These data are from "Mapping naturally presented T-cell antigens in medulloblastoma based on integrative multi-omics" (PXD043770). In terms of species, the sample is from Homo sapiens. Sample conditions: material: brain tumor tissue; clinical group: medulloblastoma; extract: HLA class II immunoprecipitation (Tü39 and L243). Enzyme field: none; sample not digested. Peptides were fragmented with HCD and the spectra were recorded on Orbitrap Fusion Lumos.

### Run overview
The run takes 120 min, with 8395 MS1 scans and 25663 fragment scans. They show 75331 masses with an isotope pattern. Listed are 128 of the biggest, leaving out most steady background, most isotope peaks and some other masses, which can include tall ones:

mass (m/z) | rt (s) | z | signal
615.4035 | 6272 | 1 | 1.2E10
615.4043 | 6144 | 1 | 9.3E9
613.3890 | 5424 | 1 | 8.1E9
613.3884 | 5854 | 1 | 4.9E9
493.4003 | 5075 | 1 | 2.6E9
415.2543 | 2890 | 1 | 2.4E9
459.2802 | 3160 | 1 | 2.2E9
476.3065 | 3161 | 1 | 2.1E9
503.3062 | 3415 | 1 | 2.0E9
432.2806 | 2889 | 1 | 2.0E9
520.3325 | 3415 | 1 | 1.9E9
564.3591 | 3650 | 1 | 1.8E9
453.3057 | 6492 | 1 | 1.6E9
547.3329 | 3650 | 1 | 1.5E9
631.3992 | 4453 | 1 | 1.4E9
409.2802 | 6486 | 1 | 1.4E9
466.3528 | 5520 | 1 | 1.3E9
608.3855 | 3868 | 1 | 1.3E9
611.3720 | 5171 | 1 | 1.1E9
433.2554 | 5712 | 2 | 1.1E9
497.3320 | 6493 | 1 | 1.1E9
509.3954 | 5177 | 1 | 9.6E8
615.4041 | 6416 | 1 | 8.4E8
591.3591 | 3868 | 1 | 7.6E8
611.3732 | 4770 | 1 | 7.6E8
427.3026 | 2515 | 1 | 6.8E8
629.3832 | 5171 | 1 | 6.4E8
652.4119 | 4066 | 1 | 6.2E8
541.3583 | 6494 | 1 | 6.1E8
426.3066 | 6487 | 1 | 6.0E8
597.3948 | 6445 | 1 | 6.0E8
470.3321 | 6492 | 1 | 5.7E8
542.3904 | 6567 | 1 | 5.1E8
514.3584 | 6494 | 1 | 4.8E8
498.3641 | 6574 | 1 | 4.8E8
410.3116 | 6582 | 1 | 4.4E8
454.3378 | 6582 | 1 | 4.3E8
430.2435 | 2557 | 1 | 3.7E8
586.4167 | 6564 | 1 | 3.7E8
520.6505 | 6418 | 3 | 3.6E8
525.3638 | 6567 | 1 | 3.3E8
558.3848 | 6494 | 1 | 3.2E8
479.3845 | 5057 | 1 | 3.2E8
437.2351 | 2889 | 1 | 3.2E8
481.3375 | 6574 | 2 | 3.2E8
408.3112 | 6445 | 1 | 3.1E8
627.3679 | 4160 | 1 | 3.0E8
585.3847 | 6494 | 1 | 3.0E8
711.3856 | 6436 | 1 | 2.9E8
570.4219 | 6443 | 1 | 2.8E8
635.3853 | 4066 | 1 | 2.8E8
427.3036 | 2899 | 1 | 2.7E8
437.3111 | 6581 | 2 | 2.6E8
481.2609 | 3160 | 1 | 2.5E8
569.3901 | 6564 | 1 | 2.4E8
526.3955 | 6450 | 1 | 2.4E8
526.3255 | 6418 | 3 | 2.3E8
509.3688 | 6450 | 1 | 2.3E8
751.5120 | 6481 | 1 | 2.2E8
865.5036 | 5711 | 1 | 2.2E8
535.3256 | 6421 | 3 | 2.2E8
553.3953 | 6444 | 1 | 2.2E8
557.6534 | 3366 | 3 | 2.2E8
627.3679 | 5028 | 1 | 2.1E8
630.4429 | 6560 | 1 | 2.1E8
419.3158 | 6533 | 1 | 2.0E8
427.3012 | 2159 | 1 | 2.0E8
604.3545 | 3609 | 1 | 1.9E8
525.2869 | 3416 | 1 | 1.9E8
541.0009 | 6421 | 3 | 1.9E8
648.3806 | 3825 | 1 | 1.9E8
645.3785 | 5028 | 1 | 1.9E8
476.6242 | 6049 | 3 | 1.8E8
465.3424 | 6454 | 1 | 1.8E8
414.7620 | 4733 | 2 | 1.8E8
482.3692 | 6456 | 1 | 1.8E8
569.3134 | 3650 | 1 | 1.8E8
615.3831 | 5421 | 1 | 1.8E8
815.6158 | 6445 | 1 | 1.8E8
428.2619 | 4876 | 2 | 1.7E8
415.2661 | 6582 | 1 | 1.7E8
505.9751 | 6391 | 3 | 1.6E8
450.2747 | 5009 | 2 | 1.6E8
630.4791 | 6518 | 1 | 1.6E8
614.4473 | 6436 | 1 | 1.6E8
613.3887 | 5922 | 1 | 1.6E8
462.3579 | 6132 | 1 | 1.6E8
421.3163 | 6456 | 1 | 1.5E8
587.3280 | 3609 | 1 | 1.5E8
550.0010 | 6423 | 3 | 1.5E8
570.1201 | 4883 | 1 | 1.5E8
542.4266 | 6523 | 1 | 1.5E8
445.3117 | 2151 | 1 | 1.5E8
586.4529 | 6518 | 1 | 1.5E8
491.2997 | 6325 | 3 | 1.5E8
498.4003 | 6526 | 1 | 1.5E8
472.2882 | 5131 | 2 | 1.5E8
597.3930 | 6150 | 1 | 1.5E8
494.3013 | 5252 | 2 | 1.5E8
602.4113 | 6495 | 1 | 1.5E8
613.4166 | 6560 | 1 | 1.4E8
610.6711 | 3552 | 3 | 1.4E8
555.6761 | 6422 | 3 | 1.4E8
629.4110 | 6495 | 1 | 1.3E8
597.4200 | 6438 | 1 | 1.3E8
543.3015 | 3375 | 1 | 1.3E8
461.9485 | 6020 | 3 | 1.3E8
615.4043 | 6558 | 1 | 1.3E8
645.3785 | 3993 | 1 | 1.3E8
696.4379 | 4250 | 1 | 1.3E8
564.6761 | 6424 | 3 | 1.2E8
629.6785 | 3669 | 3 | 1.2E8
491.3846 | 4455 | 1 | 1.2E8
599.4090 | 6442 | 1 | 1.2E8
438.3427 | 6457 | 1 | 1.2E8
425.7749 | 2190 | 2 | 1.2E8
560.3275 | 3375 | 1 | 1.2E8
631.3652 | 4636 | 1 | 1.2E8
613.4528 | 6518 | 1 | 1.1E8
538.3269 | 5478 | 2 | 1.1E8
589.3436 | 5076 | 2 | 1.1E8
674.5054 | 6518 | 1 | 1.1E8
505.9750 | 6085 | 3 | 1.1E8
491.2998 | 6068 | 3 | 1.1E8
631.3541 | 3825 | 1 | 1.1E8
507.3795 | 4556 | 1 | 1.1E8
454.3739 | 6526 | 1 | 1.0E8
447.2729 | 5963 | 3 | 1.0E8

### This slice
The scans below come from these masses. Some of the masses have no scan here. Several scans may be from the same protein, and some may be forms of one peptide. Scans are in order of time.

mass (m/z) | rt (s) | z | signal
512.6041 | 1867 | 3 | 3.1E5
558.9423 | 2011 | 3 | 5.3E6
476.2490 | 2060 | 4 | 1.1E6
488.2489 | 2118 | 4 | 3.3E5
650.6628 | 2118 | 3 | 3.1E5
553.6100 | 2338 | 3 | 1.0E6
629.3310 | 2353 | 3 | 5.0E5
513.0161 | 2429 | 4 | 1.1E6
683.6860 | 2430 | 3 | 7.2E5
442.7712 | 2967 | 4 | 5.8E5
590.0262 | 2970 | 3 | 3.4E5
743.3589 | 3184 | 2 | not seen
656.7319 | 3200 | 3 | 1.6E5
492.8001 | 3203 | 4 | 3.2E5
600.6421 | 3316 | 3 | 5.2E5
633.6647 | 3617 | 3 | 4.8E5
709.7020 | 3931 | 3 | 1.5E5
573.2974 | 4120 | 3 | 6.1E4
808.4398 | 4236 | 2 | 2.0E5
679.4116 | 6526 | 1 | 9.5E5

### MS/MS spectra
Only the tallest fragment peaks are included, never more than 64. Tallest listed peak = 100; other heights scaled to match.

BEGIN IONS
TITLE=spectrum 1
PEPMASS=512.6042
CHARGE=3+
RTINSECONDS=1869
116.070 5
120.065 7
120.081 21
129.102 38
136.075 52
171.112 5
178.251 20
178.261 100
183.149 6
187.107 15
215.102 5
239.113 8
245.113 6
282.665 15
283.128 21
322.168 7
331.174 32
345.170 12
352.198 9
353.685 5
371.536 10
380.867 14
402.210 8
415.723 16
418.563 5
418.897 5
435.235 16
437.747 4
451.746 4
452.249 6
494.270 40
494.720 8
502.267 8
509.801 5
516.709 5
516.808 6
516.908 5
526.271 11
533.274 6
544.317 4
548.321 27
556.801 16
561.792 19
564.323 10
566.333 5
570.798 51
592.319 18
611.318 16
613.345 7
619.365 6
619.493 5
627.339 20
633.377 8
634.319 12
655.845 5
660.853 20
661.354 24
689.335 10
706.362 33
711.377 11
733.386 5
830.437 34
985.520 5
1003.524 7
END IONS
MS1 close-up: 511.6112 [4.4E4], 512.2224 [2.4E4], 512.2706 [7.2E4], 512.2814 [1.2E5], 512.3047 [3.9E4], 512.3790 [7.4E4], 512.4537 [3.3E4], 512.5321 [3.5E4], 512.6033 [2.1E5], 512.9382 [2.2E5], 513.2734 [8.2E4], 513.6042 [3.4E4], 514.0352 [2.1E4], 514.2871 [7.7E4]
Rank 1: RKGSYNPVTHIYT
P(correct): 99%
Alternative assignments: none
From: Beta-hexosaminidase subunit alpha (HEXA, P06865)
Explained peaks: 120.065 y1, 283.128 y2, 533.274 y4, 634.319 y5, 733.386 y6, 830.437 y7, 415.723 y7^2, 592.319 b5, 706.362 b6, 353.685 b6^2, 402.210 b7^2, 451.746 b8^2, 1003.524 b9, 502.267 b9^2, 570.798 b10^2, 627.339 b11^2, 689.335 b6-NH3, 345.170 b6-NH3^2, 985.520 b9-H2O, 561.792 b10-H2O^2, 564.323 a5, 352.198 internal-THI, 435.235 internal-PVTH, 548.321 internal-PVTHI, 711.377 internal-PVTHIY, 136.075 immonium Y

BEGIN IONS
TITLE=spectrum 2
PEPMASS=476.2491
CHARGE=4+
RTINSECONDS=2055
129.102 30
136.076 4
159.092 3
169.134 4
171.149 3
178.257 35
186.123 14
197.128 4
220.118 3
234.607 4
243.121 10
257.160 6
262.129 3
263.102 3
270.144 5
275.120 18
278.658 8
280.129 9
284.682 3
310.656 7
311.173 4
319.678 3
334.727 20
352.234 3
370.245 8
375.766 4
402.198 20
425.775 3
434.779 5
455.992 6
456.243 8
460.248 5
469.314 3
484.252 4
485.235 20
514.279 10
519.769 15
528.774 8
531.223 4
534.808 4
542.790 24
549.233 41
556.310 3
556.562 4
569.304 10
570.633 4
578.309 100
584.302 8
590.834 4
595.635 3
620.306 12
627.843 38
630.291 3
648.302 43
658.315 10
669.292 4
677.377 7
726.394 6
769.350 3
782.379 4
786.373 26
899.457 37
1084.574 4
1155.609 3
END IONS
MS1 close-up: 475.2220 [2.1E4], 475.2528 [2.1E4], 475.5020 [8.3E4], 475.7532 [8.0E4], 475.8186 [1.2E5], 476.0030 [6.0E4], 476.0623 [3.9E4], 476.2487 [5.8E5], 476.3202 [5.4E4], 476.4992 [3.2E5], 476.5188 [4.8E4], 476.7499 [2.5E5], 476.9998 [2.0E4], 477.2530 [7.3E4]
Rank 1: KGSEM(ox)VVAGKLQDRGPDV
P(correct): 99%
Alternative assignments: none
From: Inter-alpha-trypsin inhibitor heavy chain H4 (ITIH4, Q14624)
Explained peaks: 658.315 y6, 786.373 y7, 899.457 y8, 514.279 y9^2, 1084.574 y10, 542.790 y10^2, 1155.609 y11, 578.309 y11^2, 627.843 y12^2, 677.377 y13^2, 186.123 b2, 402.198 b4, 549.233 b5, 275.120 b5^2, 648.302 b6, 595.635 b17^3, 769.350 y7-NH3, 569.304 y11-H2O^2, 485.235 b5-CH4SO, 531.223 b5-H2O, 584.302 b6-CH4SO, 630.291 b6-H2O, 620.306 a6, 460.248 precursor-CH4SO^4, 257.160 internal-AGK, 370.245 internal-KLQ

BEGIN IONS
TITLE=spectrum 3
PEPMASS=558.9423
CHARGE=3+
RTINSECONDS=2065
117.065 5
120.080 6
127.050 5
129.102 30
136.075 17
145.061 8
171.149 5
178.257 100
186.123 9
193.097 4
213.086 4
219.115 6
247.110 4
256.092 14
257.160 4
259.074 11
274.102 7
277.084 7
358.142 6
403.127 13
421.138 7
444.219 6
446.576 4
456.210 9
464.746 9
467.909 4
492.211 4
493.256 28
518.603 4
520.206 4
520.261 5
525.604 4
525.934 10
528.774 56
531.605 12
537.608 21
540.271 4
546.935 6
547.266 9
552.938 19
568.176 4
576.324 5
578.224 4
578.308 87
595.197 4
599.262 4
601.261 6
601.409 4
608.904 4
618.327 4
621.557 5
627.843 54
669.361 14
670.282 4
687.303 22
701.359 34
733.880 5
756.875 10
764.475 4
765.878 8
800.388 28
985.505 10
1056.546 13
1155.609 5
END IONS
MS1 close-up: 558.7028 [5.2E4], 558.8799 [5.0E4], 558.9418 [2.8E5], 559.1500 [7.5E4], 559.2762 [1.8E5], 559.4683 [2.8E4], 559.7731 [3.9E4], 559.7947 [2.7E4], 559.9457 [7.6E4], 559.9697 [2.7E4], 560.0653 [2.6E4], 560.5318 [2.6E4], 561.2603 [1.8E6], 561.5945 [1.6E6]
Rank 1: GSEM(ox)VVAGKLQDRGPD
P(correct): 99%
Alternative assignments: none
From: Inter-alpha-trypsin inhibitor heavy chain H4 (ITIH4, Q14624)
Explained peaks: 444.219 y4, 687.303 y6, 800.388 y7, 464.746 y8^2, 985.505 y9, 493.256 y9^2, 1056.546 y10, 528.774 y10^2, 1155.609 y11, 578.308 y11^2, 627.843 y12^2, 701.359 y13^2, 467.909 y13^3, 765.878 y14^2, 145.061 b2, 274.102 b3, 421.138 b4, 520.206 b5, 213.086 y2-H2O, 670.282 y6-NH3, 520.261 y10-NH3^2, 669.361 y13-CH4SO^2, 733.880 y14-CH4SO^2, 756.875 y14-H2O^2, 127.050 b2-H2O, 256.092 b3-H2O, 403.127 b4-H2O, 456.210 b5-CH4SO, 601.261 b6-H2O, 117.065 a2, 492.211 a5, 537.608 precursor-CH4SO^3, 552.938 precursor-H2O^3, 186.123 internal-GK, 219.115 internal-M(ox)V-CO, 247.110 internal-M(ox)V, 257.160 internal-AGK, 259.074 internal-EM(ox)-H2O, 277.084 internal-EM(ox)

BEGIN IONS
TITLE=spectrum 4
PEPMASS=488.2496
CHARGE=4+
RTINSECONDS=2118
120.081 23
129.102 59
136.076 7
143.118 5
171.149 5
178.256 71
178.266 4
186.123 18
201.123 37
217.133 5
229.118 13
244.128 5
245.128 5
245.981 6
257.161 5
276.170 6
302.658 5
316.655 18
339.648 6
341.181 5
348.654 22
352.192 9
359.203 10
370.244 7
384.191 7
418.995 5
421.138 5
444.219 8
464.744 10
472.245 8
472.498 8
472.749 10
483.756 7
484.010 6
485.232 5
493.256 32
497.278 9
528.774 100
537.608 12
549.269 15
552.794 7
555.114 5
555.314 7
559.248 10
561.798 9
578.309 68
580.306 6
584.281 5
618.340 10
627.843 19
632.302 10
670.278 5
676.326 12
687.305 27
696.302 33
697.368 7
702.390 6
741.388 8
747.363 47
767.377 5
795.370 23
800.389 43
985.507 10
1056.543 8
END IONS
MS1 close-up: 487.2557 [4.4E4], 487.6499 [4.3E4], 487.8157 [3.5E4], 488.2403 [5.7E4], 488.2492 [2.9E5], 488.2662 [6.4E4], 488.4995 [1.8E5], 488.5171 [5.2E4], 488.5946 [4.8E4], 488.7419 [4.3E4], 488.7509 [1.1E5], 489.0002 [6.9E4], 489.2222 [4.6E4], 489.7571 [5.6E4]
Relative to scan 3, the neutral mass is about 275.16 Da heavier. The peaks in common include that scan's y7, y8^2, y9, y9^2, y10, y10^2, y11^2 and y12^2. Shifted by that mass: scan 3's b3 to 549.269 (b5 here), b4 to 696.302 (b6 here), b5 to 795.370 (b7 here).
Rank 1: FKGSEM(ox)VVAGKLQDRGPD
P(correct): 99%
Alternative assignments: none
From: Inter-alpha-trypsin inhibitor heavy chain H4 (ITIH4, Q14624)
Explained peaks: 444.219 y4, 559.248 y5, 687.305 y6, 800.389 y7, 464.744 y8^2, 985.507 y9, 493.256 y9^2, 1056.543 y10, 528.774 y10^2, 578.309 y11^2, 627.843 y12^2, 276.170 b2, 549.269 b5, 696.302 b6, 348.654 b6^2, 795.370 b7, 670.278 y6-NH3, 632.302 b6-CH4SO, 339.648 b6-H2O^2, 767.377 a7, 472.245 precursor-CH4SO^4, 186.123 internal-KG, 257.161 internal-AGK, 370.244 internal-KLQ, 421.138 internal-GSEM(ox), 120.081 immonium F, 472.498 precursor-CH4SO^4 iso1, 472.749 precursor-CH4SO^4 iso2

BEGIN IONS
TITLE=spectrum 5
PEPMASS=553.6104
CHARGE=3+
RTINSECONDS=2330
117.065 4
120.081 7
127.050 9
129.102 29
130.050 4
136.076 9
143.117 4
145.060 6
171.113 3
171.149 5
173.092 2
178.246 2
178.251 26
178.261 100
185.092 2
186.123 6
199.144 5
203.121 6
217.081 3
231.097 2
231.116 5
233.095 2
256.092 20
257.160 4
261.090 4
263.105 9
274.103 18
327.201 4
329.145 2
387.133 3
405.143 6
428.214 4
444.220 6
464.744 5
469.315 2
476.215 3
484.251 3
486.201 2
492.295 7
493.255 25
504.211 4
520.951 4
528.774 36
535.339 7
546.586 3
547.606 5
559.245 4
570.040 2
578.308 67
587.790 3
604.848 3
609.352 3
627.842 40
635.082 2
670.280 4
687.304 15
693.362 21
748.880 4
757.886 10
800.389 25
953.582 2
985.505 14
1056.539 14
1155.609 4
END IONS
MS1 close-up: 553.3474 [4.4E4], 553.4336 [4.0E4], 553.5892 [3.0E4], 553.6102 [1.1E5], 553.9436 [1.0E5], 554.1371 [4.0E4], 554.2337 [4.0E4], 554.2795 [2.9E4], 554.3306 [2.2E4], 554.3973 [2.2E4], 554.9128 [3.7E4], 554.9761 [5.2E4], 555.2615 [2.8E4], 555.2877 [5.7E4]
Against scan 3, the neutral mass is about 16.00 Da lighter. Recurring here: that scan's y8^2, y9, y9^2, y10, y10^2, y11, y11^2 and y12^2. Shifted by that mass, divided by the ion's charge: scan 3's b4 to 405.143, b5 to 504.211, y13^2 to 693.362, y14^2 to 757.886.
Rank 1: GSEMVVAGKLQDRGPD
P(correct): 99%
Alternative assignments: none
From: Inter-alpha-trypsin inhibitor heavy chain H4 (ITIH4, Q14624)
Explained peaks: 231.097 y2, 444.220 y4, 559.245 y5, 687.304 y6, 800.389 y7, 464.744 y8^2, 985.505 y9, 493.255 y9^2, 1056.539 y10, 528.774 y10^2, 1155.609 y11, 578.308 y11^2, 627.842 y12^2, 693.362 y13^2, 757.886 y14^2, 145.060 b2, 274.103 b3, 405.143 b4, 504.211 b5, 670.280 y6-NH3, 484.251 y9-H2O^2, 748.880 y14-H2O^2, 127.050 b2-H2O, 256.092 b3-H2O, 387.133 b4-H2O, 486.201 b5-H2O, 117.065 a2, 476.215 a5, 547.606 precursor-H2O^3, 143.117 internal-VA-CO, 171.113 internal-VA, 171.149 internal-VV-CO, 186.123 internal-GK, 199.144 internal-VV, 203.121 internal-MV-CO, 217.081 internal-SE, 231.116 internal-MV, 233.095 internal-EM-CO, 257.160 internal-AGK, 261.090 internal-EM, 327.201 internal-VVAG

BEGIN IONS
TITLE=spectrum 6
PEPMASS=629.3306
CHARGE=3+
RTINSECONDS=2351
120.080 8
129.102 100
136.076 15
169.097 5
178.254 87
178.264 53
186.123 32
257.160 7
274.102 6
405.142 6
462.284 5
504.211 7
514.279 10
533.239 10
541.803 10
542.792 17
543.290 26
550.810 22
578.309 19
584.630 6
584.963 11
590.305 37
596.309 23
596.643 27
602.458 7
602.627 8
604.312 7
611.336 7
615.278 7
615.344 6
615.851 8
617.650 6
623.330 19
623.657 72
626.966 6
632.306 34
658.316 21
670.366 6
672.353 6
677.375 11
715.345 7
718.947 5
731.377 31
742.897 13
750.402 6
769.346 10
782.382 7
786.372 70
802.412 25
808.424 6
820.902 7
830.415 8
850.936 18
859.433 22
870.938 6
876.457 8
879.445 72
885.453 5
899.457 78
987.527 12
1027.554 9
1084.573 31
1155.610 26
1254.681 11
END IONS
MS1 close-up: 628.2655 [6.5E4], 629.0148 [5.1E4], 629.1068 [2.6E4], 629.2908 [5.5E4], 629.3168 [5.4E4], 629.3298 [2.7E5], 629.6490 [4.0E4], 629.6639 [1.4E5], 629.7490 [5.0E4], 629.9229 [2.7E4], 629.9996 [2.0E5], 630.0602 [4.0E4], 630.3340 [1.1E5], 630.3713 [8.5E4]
Relative to scan 2, this peptide measures about 16.00 Da lighter. The peaks in common include that scan's y7, y8, y9^2, y10, y10^2, y11, y11^2 and y13^2. Moved by the same mass: that scan's b5 to 533.239, b6 to 632.306.
Rank 1: KGSEMVVAGKLQDRGPDV
P(correct): 99%
Alternative assignments: none
From: Inter-alpha-trypsin inhibitor heavy chain H4 (ITIH4, Q14624)
Explained peaks: 543.290 y5, 658.316 y6, 786.372 y7, 899.457 y8, 1027.554 y9, 514.279 y9^2, 1084.573 y10, 542.792 y10^2, 1155.610 y11, 578.309 y11^2, 1254.681 y12, 677.375 y13^2, 742.897 y14^2, 850.936 y16^2, 879.445 y17^2, 186.123 b2, 533.239 b5, 632.306 b6, 731.377 b7, 802.412 b8, 859.433 b9, 987.527 b10, 550.810 b11^2, 672.353 b13^2, 750.402 b14^2, 769.346 y7-NH3, 870.938 y17-NH3^2, 169.097 b2-NH3, 615.278 b6-NH3, 541.803 b11-H2O^2, 604.312 a6, 623.330 precursor-H2O^3, 623.657 precursor-NH3^3, 257.160 internal-AGK, 274.102 internal-GSE, 405.142 internal-GSEM

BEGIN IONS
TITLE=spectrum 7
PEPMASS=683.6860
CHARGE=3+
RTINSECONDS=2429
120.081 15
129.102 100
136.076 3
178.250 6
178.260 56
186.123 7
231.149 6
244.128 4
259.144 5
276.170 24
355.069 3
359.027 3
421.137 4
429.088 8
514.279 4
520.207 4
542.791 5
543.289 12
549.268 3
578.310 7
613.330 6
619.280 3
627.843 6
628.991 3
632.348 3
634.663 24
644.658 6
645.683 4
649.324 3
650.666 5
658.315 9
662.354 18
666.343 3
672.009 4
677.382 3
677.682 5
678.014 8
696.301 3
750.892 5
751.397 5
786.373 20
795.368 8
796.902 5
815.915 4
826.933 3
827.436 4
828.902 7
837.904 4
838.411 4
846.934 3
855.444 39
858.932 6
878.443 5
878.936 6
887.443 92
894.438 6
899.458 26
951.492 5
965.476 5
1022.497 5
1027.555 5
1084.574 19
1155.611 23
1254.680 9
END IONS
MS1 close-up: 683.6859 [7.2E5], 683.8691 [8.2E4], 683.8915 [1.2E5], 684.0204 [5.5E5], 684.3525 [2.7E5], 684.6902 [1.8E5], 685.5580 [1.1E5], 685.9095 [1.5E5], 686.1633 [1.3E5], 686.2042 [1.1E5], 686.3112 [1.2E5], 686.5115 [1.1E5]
Compared with scan 4, this peptide measures about 99.07 Da heavier. Shared peaks include scan 4's b2, b5, b6 and b7. Moved by the same mass, divided by the ion's charge: that scan's y4 to 543.289 (y5 here), y5 to 658.315 (y6 here), y6 to 786.373 (y7 here), y7 to 899.458 (y8 here), y8^2 to 514.279 (y9^2 here).
Rank 1: FKGSEM(ox)VVAGKLQDRGPDV
P(correct): 99%
Alternative assignments: none
From: Inter-alpha-trypsin inhibitor heavy chain H4 (ITIH4, Q14624)
Explained peaks: 543.289 y5, 658.315 y6, 786.373 y7, 899.458 y8, 1027.555 y9, 514.279 y9^2, 1084.574 y10, 542.791 y10^2, 1155.611 y11, 578.310 y11^2, 1254.680 y12, 627.843 y12^2, 677.382 y13^2, 750.892 y14^2, 858.932 y16^2, 887.443 y17^2, 951.492 y18^2, 634.663 y18^3, 276.170 b2, 549.268 b5, 696.301 b6, 795.368 b7, 894.438 b8, 965.476 b9, 1022.497 b10, 826.933 y16-CH4SO^2, 855.444 y17-CH4SO^2, 878.443 y17-H2O^2, 878.936 y17-NH3^2, 259.144 b2-NH3, 662.354 precursor-CH4SO^3, 677.682 precursor-H2O^3, 678.014 precursor-NH3^3, 186.123 internal-KG, 421.137 internal-GSEM(ox), 120.081 immonium F, 751.397 y14^2 iso1, 827.436 y16-CH4SO^2 iso1

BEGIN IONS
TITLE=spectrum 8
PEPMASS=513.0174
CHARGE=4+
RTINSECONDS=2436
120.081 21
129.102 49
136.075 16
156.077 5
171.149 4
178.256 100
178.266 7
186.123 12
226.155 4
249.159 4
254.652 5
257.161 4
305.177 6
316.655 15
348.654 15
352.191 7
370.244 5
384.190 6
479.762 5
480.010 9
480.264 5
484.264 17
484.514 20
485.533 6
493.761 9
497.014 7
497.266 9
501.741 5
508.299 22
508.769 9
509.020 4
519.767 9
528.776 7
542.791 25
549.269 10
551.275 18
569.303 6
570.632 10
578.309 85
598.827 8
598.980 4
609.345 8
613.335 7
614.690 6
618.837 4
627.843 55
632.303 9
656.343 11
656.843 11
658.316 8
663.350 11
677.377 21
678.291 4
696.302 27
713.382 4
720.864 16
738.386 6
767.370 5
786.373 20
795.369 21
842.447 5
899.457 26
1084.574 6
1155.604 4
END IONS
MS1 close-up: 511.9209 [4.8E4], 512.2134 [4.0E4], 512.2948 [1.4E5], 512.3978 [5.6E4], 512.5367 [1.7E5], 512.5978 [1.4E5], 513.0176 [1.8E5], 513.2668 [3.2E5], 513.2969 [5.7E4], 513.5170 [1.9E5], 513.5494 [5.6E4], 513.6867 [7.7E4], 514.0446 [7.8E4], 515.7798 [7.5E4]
Same neutral mass as scan 7, in a different charge state and at about the same time. The peaks in common include that scan's y7, y8, y10, y10^2, y11, y11^2, y12^2 and y13^2.
Rank 1: FKGSEM(ox)VVAGKLQDRGPDV
P(correct): 90%
Alternative assignments: none
From: Inter-alpha-trypsin inhibitor heavy chain H4 (ITIH4, Q14624)
Explained peaks: 658.316 y6, 786.373 y7, 899.457 y8, 1084.574 y10, 542.791 y10^2, 1155.604 y11, 578.309 y11^2, 627.843 y12^2, 677.377 y13^2, 549.269 b5, 696.302 b6, 348.654 b6^2, 795.369 b7, 569.303 y11-H2O^2, 618.837 y12-H2O^2, 632.303 b6-CH4SO, 678.291 b6-H2O, 767.370 a7, 497.014 precursor-CH4SO^4, 186.123 internal-KG, 257.161 internal-AGK, 370.244 internal-KLQ, 120.081 immonium F, 497.266 precursor-CH4SO^4 iso1

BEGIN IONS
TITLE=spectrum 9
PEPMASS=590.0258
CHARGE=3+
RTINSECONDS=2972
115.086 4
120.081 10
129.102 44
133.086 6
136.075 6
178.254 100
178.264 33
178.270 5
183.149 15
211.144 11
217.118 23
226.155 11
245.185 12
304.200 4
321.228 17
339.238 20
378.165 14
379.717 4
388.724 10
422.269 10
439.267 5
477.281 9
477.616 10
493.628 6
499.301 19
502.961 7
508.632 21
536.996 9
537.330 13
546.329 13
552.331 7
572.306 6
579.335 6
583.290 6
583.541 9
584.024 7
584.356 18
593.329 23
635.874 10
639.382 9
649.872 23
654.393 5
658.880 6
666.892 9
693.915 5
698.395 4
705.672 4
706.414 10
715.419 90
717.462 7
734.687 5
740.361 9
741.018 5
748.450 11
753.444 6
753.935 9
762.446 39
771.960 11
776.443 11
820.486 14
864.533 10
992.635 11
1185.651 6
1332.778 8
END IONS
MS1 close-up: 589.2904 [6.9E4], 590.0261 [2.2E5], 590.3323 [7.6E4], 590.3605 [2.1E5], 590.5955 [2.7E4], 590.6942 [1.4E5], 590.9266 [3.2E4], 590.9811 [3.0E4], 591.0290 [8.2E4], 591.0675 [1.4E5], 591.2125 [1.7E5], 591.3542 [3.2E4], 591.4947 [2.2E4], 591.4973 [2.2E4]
Rank 1: KPLPPLAFKHTVGHII
P(correct): 99%
Alternative assignments: none
From: Tyrosine-protein kinase Mer (MERTK, Q12866)
Explained peaks: 245.185 y2, 439.267 y4, 639.382 y6, 776.443 y7, 388.724 y7^2, 1332.778 y12, 666.892 y12^2, 715.419 y13^2, 477.281 y13^3, 771.960 y14^2, 820.486 y15^2, 226.155 b2, 339.238 b3, 717.462 b7, 864.533 b8, 992.635 b9, 693.915 b13^2, 762.446 b14^2, 379.717 y7-H2O^2, 706.414 y13-H2O^2, 321.228 b3-H2O, 753.444 b14-H2O^2, 753.935 b14-NH3^2, 584.024 precursor-H2O^3, 183.149 internal-PL-CO, 211.144 internal-PL, 654.393 internal-PPLAFK, 120.081 immonium F, 477.616 y13^3 iso1

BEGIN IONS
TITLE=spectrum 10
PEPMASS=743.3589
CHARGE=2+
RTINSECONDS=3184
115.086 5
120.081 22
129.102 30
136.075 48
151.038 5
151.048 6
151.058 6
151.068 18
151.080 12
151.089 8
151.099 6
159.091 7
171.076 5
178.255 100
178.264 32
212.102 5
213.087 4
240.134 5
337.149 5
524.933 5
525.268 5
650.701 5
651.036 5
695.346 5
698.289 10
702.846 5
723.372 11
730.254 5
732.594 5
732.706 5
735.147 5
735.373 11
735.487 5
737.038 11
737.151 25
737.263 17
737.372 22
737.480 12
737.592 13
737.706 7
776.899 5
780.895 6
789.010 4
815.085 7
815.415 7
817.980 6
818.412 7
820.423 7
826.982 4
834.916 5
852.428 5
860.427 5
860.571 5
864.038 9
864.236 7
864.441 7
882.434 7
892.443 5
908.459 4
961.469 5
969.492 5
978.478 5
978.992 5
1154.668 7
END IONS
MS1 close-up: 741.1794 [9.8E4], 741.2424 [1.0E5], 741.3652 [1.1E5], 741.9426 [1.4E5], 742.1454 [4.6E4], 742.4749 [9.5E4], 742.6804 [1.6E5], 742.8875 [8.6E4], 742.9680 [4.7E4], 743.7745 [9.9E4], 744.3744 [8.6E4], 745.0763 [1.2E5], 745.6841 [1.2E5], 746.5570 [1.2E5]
Rank 1: unidentified

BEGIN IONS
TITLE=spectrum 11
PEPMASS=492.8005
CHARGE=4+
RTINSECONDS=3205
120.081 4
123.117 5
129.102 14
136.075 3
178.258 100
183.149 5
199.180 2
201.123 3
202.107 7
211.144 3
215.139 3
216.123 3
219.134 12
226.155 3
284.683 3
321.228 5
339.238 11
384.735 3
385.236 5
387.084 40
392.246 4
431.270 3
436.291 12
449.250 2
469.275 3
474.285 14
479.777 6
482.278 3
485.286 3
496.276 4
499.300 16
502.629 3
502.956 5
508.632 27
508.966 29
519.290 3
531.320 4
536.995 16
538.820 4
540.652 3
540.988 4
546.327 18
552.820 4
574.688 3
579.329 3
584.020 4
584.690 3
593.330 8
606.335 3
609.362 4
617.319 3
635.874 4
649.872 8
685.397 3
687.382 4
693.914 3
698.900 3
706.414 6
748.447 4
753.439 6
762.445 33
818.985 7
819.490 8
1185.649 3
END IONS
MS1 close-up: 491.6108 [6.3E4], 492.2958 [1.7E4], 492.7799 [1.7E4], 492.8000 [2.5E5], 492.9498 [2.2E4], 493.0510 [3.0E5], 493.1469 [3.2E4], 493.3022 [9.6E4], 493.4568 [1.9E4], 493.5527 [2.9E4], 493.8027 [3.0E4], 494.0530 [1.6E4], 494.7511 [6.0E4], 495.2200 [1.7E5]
Relative to scan 9, this peptide measures about 200.12 Da heavier. Recurring here: that scan's b2, b3, b13^2 and b14^2.
Rank 1: KPLPPLAFKHTVGHIILS
P(correct): 90%
Alternative assignments: none
From: Tyrosine-protein kinase Mer (MERTK, Q12866)
Explained peaks: 219.134 y2, 226.155 b2, 339.238 b3, 436.291 b4, 693.914 b13^2, 762.445 b14^2, 508.632 b14^3, 818.985 b15^2, 546.327 b15^3, 584.020 b16^3, 201.123 y2-H2O, 479.777 y9-H2O^2, 321.228 b3-H2O, 685.397 b13-NH3^2, 753.439 b14-H2O^2, 120.081 immonium F, 508.966 b14^3 iso1, 819.490 b15^2 iso1

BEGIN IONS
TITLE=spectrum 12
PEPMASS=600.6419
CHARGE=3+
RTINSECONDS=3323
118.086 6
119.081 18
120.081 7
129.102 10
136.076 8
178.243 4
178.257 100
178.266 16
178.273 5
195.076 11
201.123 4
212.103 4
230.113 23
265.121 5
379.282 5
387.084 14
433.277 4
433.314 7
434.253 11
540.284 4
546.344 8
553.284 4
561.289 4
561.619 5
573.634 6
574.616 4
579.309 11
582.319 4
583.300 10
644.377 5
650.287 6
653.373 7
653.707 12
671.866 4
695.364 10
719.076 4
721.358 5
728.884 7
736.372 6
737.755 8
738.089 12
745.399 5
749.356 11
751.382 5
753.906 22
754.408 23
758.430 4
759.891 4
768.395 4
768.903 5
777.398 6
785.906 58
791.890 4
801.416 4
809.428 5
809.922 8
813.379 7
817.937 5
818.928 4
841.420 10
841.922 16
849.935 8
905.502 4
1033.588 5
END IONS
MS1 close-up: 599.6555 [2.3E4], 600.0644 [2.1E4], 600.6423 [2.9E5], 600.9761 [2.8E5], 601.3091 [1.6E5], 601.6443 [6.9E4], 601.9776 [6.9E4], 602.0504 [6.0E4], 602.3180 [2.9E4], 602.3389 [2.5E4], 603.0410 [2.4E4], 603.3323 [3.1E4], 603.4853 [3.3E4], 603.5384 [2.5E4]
Rank 1: TQNNFRLLFKGSEM(ox)V
P(correct): 99%
Alternative assignments: none
From: Inter-alpha-trypsin inhibitor heavy chain H4 (ITIH4, Q14624)
Explained peaks: 118.086 y1, 265.121 y2, 813.379 y7, 671.866 y11^2, 728.884 y12^2, 785.906 y13^2, 849.935 y14^2, 230.113 b2, 768.395 b13^2, 841.922 b14^2, 201.123 y2-CH4SO, 753.906 y13-CH4SO^2, 777.398 y13-NH3^2, 817.937 y14-CH4SO^2, 841.420 y14-NH3^2, 212.103 b2-H2O, 695.364 b12-NH3^2, 759.891 b13-NH3^2, 579.309 precursor-CH4SO^3, 120.081 immonium F, 754.408 y13-CH4SO^2 iso1, 768.903 b13^2 iso1

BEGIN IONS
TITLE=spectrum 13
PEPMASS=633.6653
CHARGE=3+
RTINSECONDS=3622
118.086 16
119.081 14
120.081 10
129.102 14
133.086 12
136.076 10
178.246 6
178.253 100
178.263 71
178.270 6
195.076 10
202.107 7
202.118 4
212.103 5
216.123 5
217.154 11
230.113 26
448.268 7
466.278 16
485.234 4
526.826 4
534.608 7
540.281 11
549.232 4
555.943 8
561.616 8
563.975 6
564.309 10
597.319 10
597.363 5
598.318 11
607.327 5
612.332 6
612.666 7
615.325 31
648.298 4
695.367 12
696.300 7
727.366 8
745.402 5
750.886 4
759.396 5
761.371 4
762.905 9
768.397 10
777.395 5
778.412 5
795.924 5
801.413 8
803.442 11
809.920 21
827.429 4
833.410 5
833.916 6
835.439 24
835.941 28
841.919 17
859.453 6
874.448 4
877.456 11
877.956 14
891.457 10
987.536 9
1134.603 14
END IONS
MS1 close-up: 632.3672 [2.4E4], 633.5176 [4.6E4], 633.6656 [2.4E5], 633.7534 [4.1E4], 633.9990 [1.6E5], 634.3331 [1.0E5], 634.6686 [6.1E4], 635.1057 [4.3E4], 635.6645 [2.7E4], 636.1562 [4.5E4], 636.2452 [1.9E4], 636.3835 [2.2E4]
Against scan 12, the neutral mass is about 99.07 Da heavier. The peaks in common include scan 12's b2, b13^2, b14^2 and y1. Shifted by that mass, divided by the ion's charge: scan 12's y12^2 to 778.412 (y13^2 here), y13^2 to 835.439 (y14^2 here).
Rank 1: TQNNFRLLFKGSEM(ox)VV
P(correct): 99%
Alternative assignments: none
From: Inter-alpha-trypsin inhibitor heavy chain H4 (ITIH4, Q14624)
Explained peaks: 118.086 y1, 217.154 y2, 778.412 y13^2, 835.439 y14^2, 230.113 b2, 761.371 b6, 874.448 b7, 987.536 b8, 1134.603 b9, 768.397 b13^2, 841.919 b14^2, 891.457 b15^2, 803.442 y14-CH4SO^2, 212.103 b2-H2O, 695.367 b12-NH3^2, 759.396 b13-H2O^2, 833.410 b14-NH3^2, 202.118 a2, 612.332 precursor-CH4SO^3, 120.081 immonium F, 612.666 precursor-CH4SO^3 iso1, 833.916 b14-NH3^2 iso1, 835.941 y14^2 iso1

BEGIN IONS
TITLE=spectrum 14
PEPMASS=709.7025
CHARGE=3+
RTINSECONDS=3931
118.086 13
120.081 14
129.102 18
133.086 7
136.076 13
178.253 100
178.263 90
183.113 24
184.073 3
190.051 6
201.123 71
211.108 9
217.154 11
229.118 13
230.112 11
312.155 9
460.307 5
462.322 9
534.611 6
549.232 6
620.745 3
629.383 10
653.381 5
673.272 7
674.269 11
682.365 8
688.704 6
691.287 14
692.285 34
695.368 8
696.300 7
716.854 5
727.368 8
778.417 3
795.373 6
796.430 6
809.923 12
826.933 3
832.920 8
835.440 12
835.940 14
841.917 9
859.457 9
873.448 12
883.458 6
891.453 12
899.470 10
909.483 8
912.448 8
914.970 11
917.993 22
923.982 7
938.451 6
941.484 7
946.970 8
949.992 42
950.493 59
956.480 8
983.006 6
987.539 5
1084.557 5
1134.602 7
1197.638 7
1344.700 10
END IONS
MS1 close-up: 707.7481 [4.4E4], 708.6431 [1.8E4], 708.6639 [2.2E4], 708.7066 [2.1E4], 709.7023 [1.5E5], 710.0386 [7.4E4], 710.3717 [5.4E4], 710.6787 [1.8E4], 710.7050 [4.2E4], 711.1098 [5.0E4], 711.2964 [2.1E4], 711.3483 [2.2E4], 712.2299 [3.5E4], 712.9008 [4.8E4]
Relative to scan 13, this peptide measures about 228.11 Da heavier. Recurring here: scan 13's y1, y2, y13^2 and y14^2.
Rank 1: EVTQNNFRLLFKGSEM(ox)VV
P(correct): 90%
Alternative assignments: none
From: Inter-alpha-trypsin inhibitor heavy chain H4 (ITIH4, Q14624)
Explained peaks: 118.086 y1, 217.154 y2, 912.448 y8, 778.417 y13^2, 835.440 y14^2, 899.470 y15^2, 949.992 y16^2, 229.118 b2, 826.933 y14-NH3^2, 917.993 y16-CH4SO^2, 941.484 y16-NH3^2, 211.108 b2-H2O, 312.155 b3-H2O, 1084.557 b9-H2O, 1197.638 b10-H2O, 1344.700 b11-H2O, 873.448 b15-H2O^2, 946.970 b16-H2O^2, 201.123 a2, 120.081 immonium F, 835.940 y14^2 iso1, 950.493 y16^2 iso1

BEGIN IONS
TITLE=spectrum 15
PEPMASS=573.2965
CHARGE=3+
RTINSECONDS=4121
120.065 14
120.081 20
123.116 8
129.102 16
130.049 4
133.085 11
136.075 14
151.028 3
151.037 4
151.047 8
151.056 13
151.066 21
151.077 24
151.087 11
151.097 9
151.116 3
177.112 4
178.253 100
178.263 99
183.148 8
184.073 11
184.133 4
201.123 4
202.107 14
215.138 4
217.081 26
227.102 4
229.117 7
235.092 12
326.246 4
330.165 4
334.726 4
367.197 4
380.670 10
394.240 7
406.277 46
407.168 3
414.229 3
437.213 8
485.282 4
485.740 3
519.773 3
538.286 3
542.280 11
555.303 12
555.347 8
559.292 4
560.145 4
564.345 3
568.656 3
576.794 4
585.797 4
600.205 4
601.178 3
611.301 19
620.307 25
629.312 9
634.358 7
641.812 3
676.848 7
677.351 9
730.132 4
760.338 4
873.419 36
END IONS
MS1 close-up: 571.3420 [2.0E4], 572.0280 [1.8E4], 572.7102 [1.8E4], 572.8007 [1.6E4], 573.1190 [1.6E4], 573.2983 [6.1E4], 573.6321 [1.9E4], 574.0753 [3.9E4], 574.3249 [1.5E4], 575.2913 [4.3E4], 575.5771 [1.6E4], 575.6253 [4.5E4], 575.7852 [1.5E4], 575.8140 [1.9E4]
Rank 1: DTSRHYLPLSSILDT
P(correct): 99%
Alternative assignments: none
From: Beta-hexosaminidase subunit alpha (HEXA, P06865)
Explained peaks: 120.065 y1, 235.092 y2, 217.081 b2, 760.338 b6, 380.670 b6^2, 873.419 b7, 437.213 b7^2, 485.740 b8^2, 542.280 b9^2, 585.797 b10^2, 629.312 b11^2, 330.165 y3-H2O, 576.794 b10-H2O^2, 620.307 b11-H2O^2, 676.848 b12-H2O^2, 136.075 immonium Y, 677.351 b12-H2O^2 iso1

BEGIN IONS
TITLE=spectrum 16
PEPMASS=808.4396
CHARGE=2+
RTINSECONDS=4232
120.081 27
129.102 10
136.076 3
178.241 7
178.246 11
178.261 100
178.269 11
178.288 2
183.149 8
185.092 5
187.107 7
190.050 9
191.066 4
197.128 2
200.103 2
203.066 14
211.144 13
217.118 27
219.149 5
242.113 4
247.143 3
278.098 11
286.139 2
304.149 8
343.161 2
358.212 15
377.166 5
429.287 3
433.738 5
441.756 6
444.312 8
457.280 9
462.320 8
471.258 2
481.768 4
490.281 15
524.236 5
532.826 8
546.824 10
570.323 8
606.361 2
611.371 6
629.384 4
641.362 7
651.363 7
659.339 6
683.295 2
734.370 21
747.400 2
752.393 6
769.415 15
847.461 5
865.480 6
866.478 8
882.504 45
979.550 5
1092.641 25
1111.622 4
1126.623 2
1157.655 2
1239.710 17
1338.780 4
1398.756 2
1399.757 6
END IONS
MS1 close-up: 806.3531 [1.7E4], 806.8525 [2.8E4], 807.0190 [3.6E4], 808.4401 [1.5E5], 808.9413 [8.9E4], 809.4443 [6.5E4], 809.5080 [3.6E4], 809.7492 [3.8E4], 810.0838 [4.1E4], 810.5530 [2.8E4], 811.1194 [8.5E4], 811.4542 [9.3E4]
Rank 1: INDKVAQLPLFVSDG
P(correct): 99%
Alternative assignments: none
From: Neuronal pentraxin-2 (NPTX2, P47972)
Explained peaks: 191.066 y2, 278.098 y3, 377.166 y4, 524.236 y5, 734.370 y7, 847.461 y8, 343.161 b3, 471.258 b4, 570.323 b5, 641.362 b6, 769.415 b7, 882.504 b8, 441.756 b8^2, 979.550 b9, 490.281 b9^2, 1092.641 b10, 546.824 b10^2, 1239.710 b11, 1338.780 b12, 752.393 b7-NH3, 865.480 b8-NH3, 481.768 b9-NH3^2, 183.149 internal-LP-CO, 187.107 internal-VS, 200.103 internal-AQ, 203.066 internal-SD, 211.144 internal-LP, 219.149 internal-FV-CO, 247.143 internal-FV, 358.212 internal-PLF, 457.280 internal-PLFV, 659.339 internal-PLFVSD, 120.081 immonium F

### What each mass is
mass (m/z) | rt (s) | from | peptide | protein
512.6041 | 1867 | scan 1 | RKGSYNPVTHIYT | HEXA
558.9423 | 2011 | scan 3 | GSEM(ox)VVAGKLQDRGPD | ITIH4
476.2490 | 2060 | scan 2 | KGSEM(ox)VVAGKLQDRGPDV | ITIH4
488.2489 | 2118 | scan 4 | FKGSEM(ox)VVAGKLQDRGPD | ITIH4
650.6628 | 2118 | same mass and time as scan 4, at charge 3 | FKGSEM(ox)VVAGKLQDRGPD | ITIH4
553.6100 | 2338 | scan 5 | GSEMVVAGKLQDRGPD | ITIH4
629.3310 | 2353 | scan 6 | KGSEMVVAGKLQDRGPDV | ITIH4
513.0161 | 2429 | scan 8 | FKGSEM(ox)VVAGKLQDRGPDV | ITIH4
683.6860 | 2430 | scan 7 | FKGSEM(ox)VVAGKLQDRGPDV | ITIH4
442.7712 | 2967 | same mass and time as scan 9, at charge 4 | KPLPPLAFKHTVGHII | MERTK
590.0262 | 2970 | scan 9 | KPLPPLAFKHTVGHII | MERTK
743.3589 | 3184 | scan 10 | unassigned | -
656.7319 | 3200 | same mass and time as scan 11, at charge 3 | KPLPPLAFKHTVGHIILS | MERTK
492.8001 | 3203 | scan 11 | KPLPPLAFKHTVGHIILS | MERTK
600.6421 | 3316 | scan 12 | TQNNFRLLFKGSEM(ox)V | ITIH4
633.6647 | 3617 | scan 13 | TQNNFRLLFKGSEM(ox)VV | ITIH4
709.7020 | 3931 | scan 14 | EVTQNNFRLLFKGSEM(ox)VV | ITIH4
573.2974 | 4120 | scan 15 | DTSRHYLPLSSILDT | HEXA
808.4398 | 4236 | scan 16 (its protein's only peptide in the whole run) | INDKVAQLPLFVSDG | NPTX2 (rests on one peptide)
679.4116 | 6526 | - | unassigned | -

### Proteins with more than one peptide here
- Scans 1 and 15: 2 peptides of Beta-hexosaminidase subunit alpha (HEXA, P06865). These scans cover residues 175-189 and 223-235 of its 529 residues.
- Scans 2, 3, 4, 5, 6, 7, 8, 12, 13 and 14: 7 peptides of Inter-alpha-trypsin inhibitor heavy chain H4 (ITIH4, Q14624). These scans cover residues 476-504 of its 930 residues.
- Scans 9 and 11: 2 peptides of Tyrosine-protein kinase Mer (MERTK, Q12866). These scans cover residues 89-106 of its 999 residues.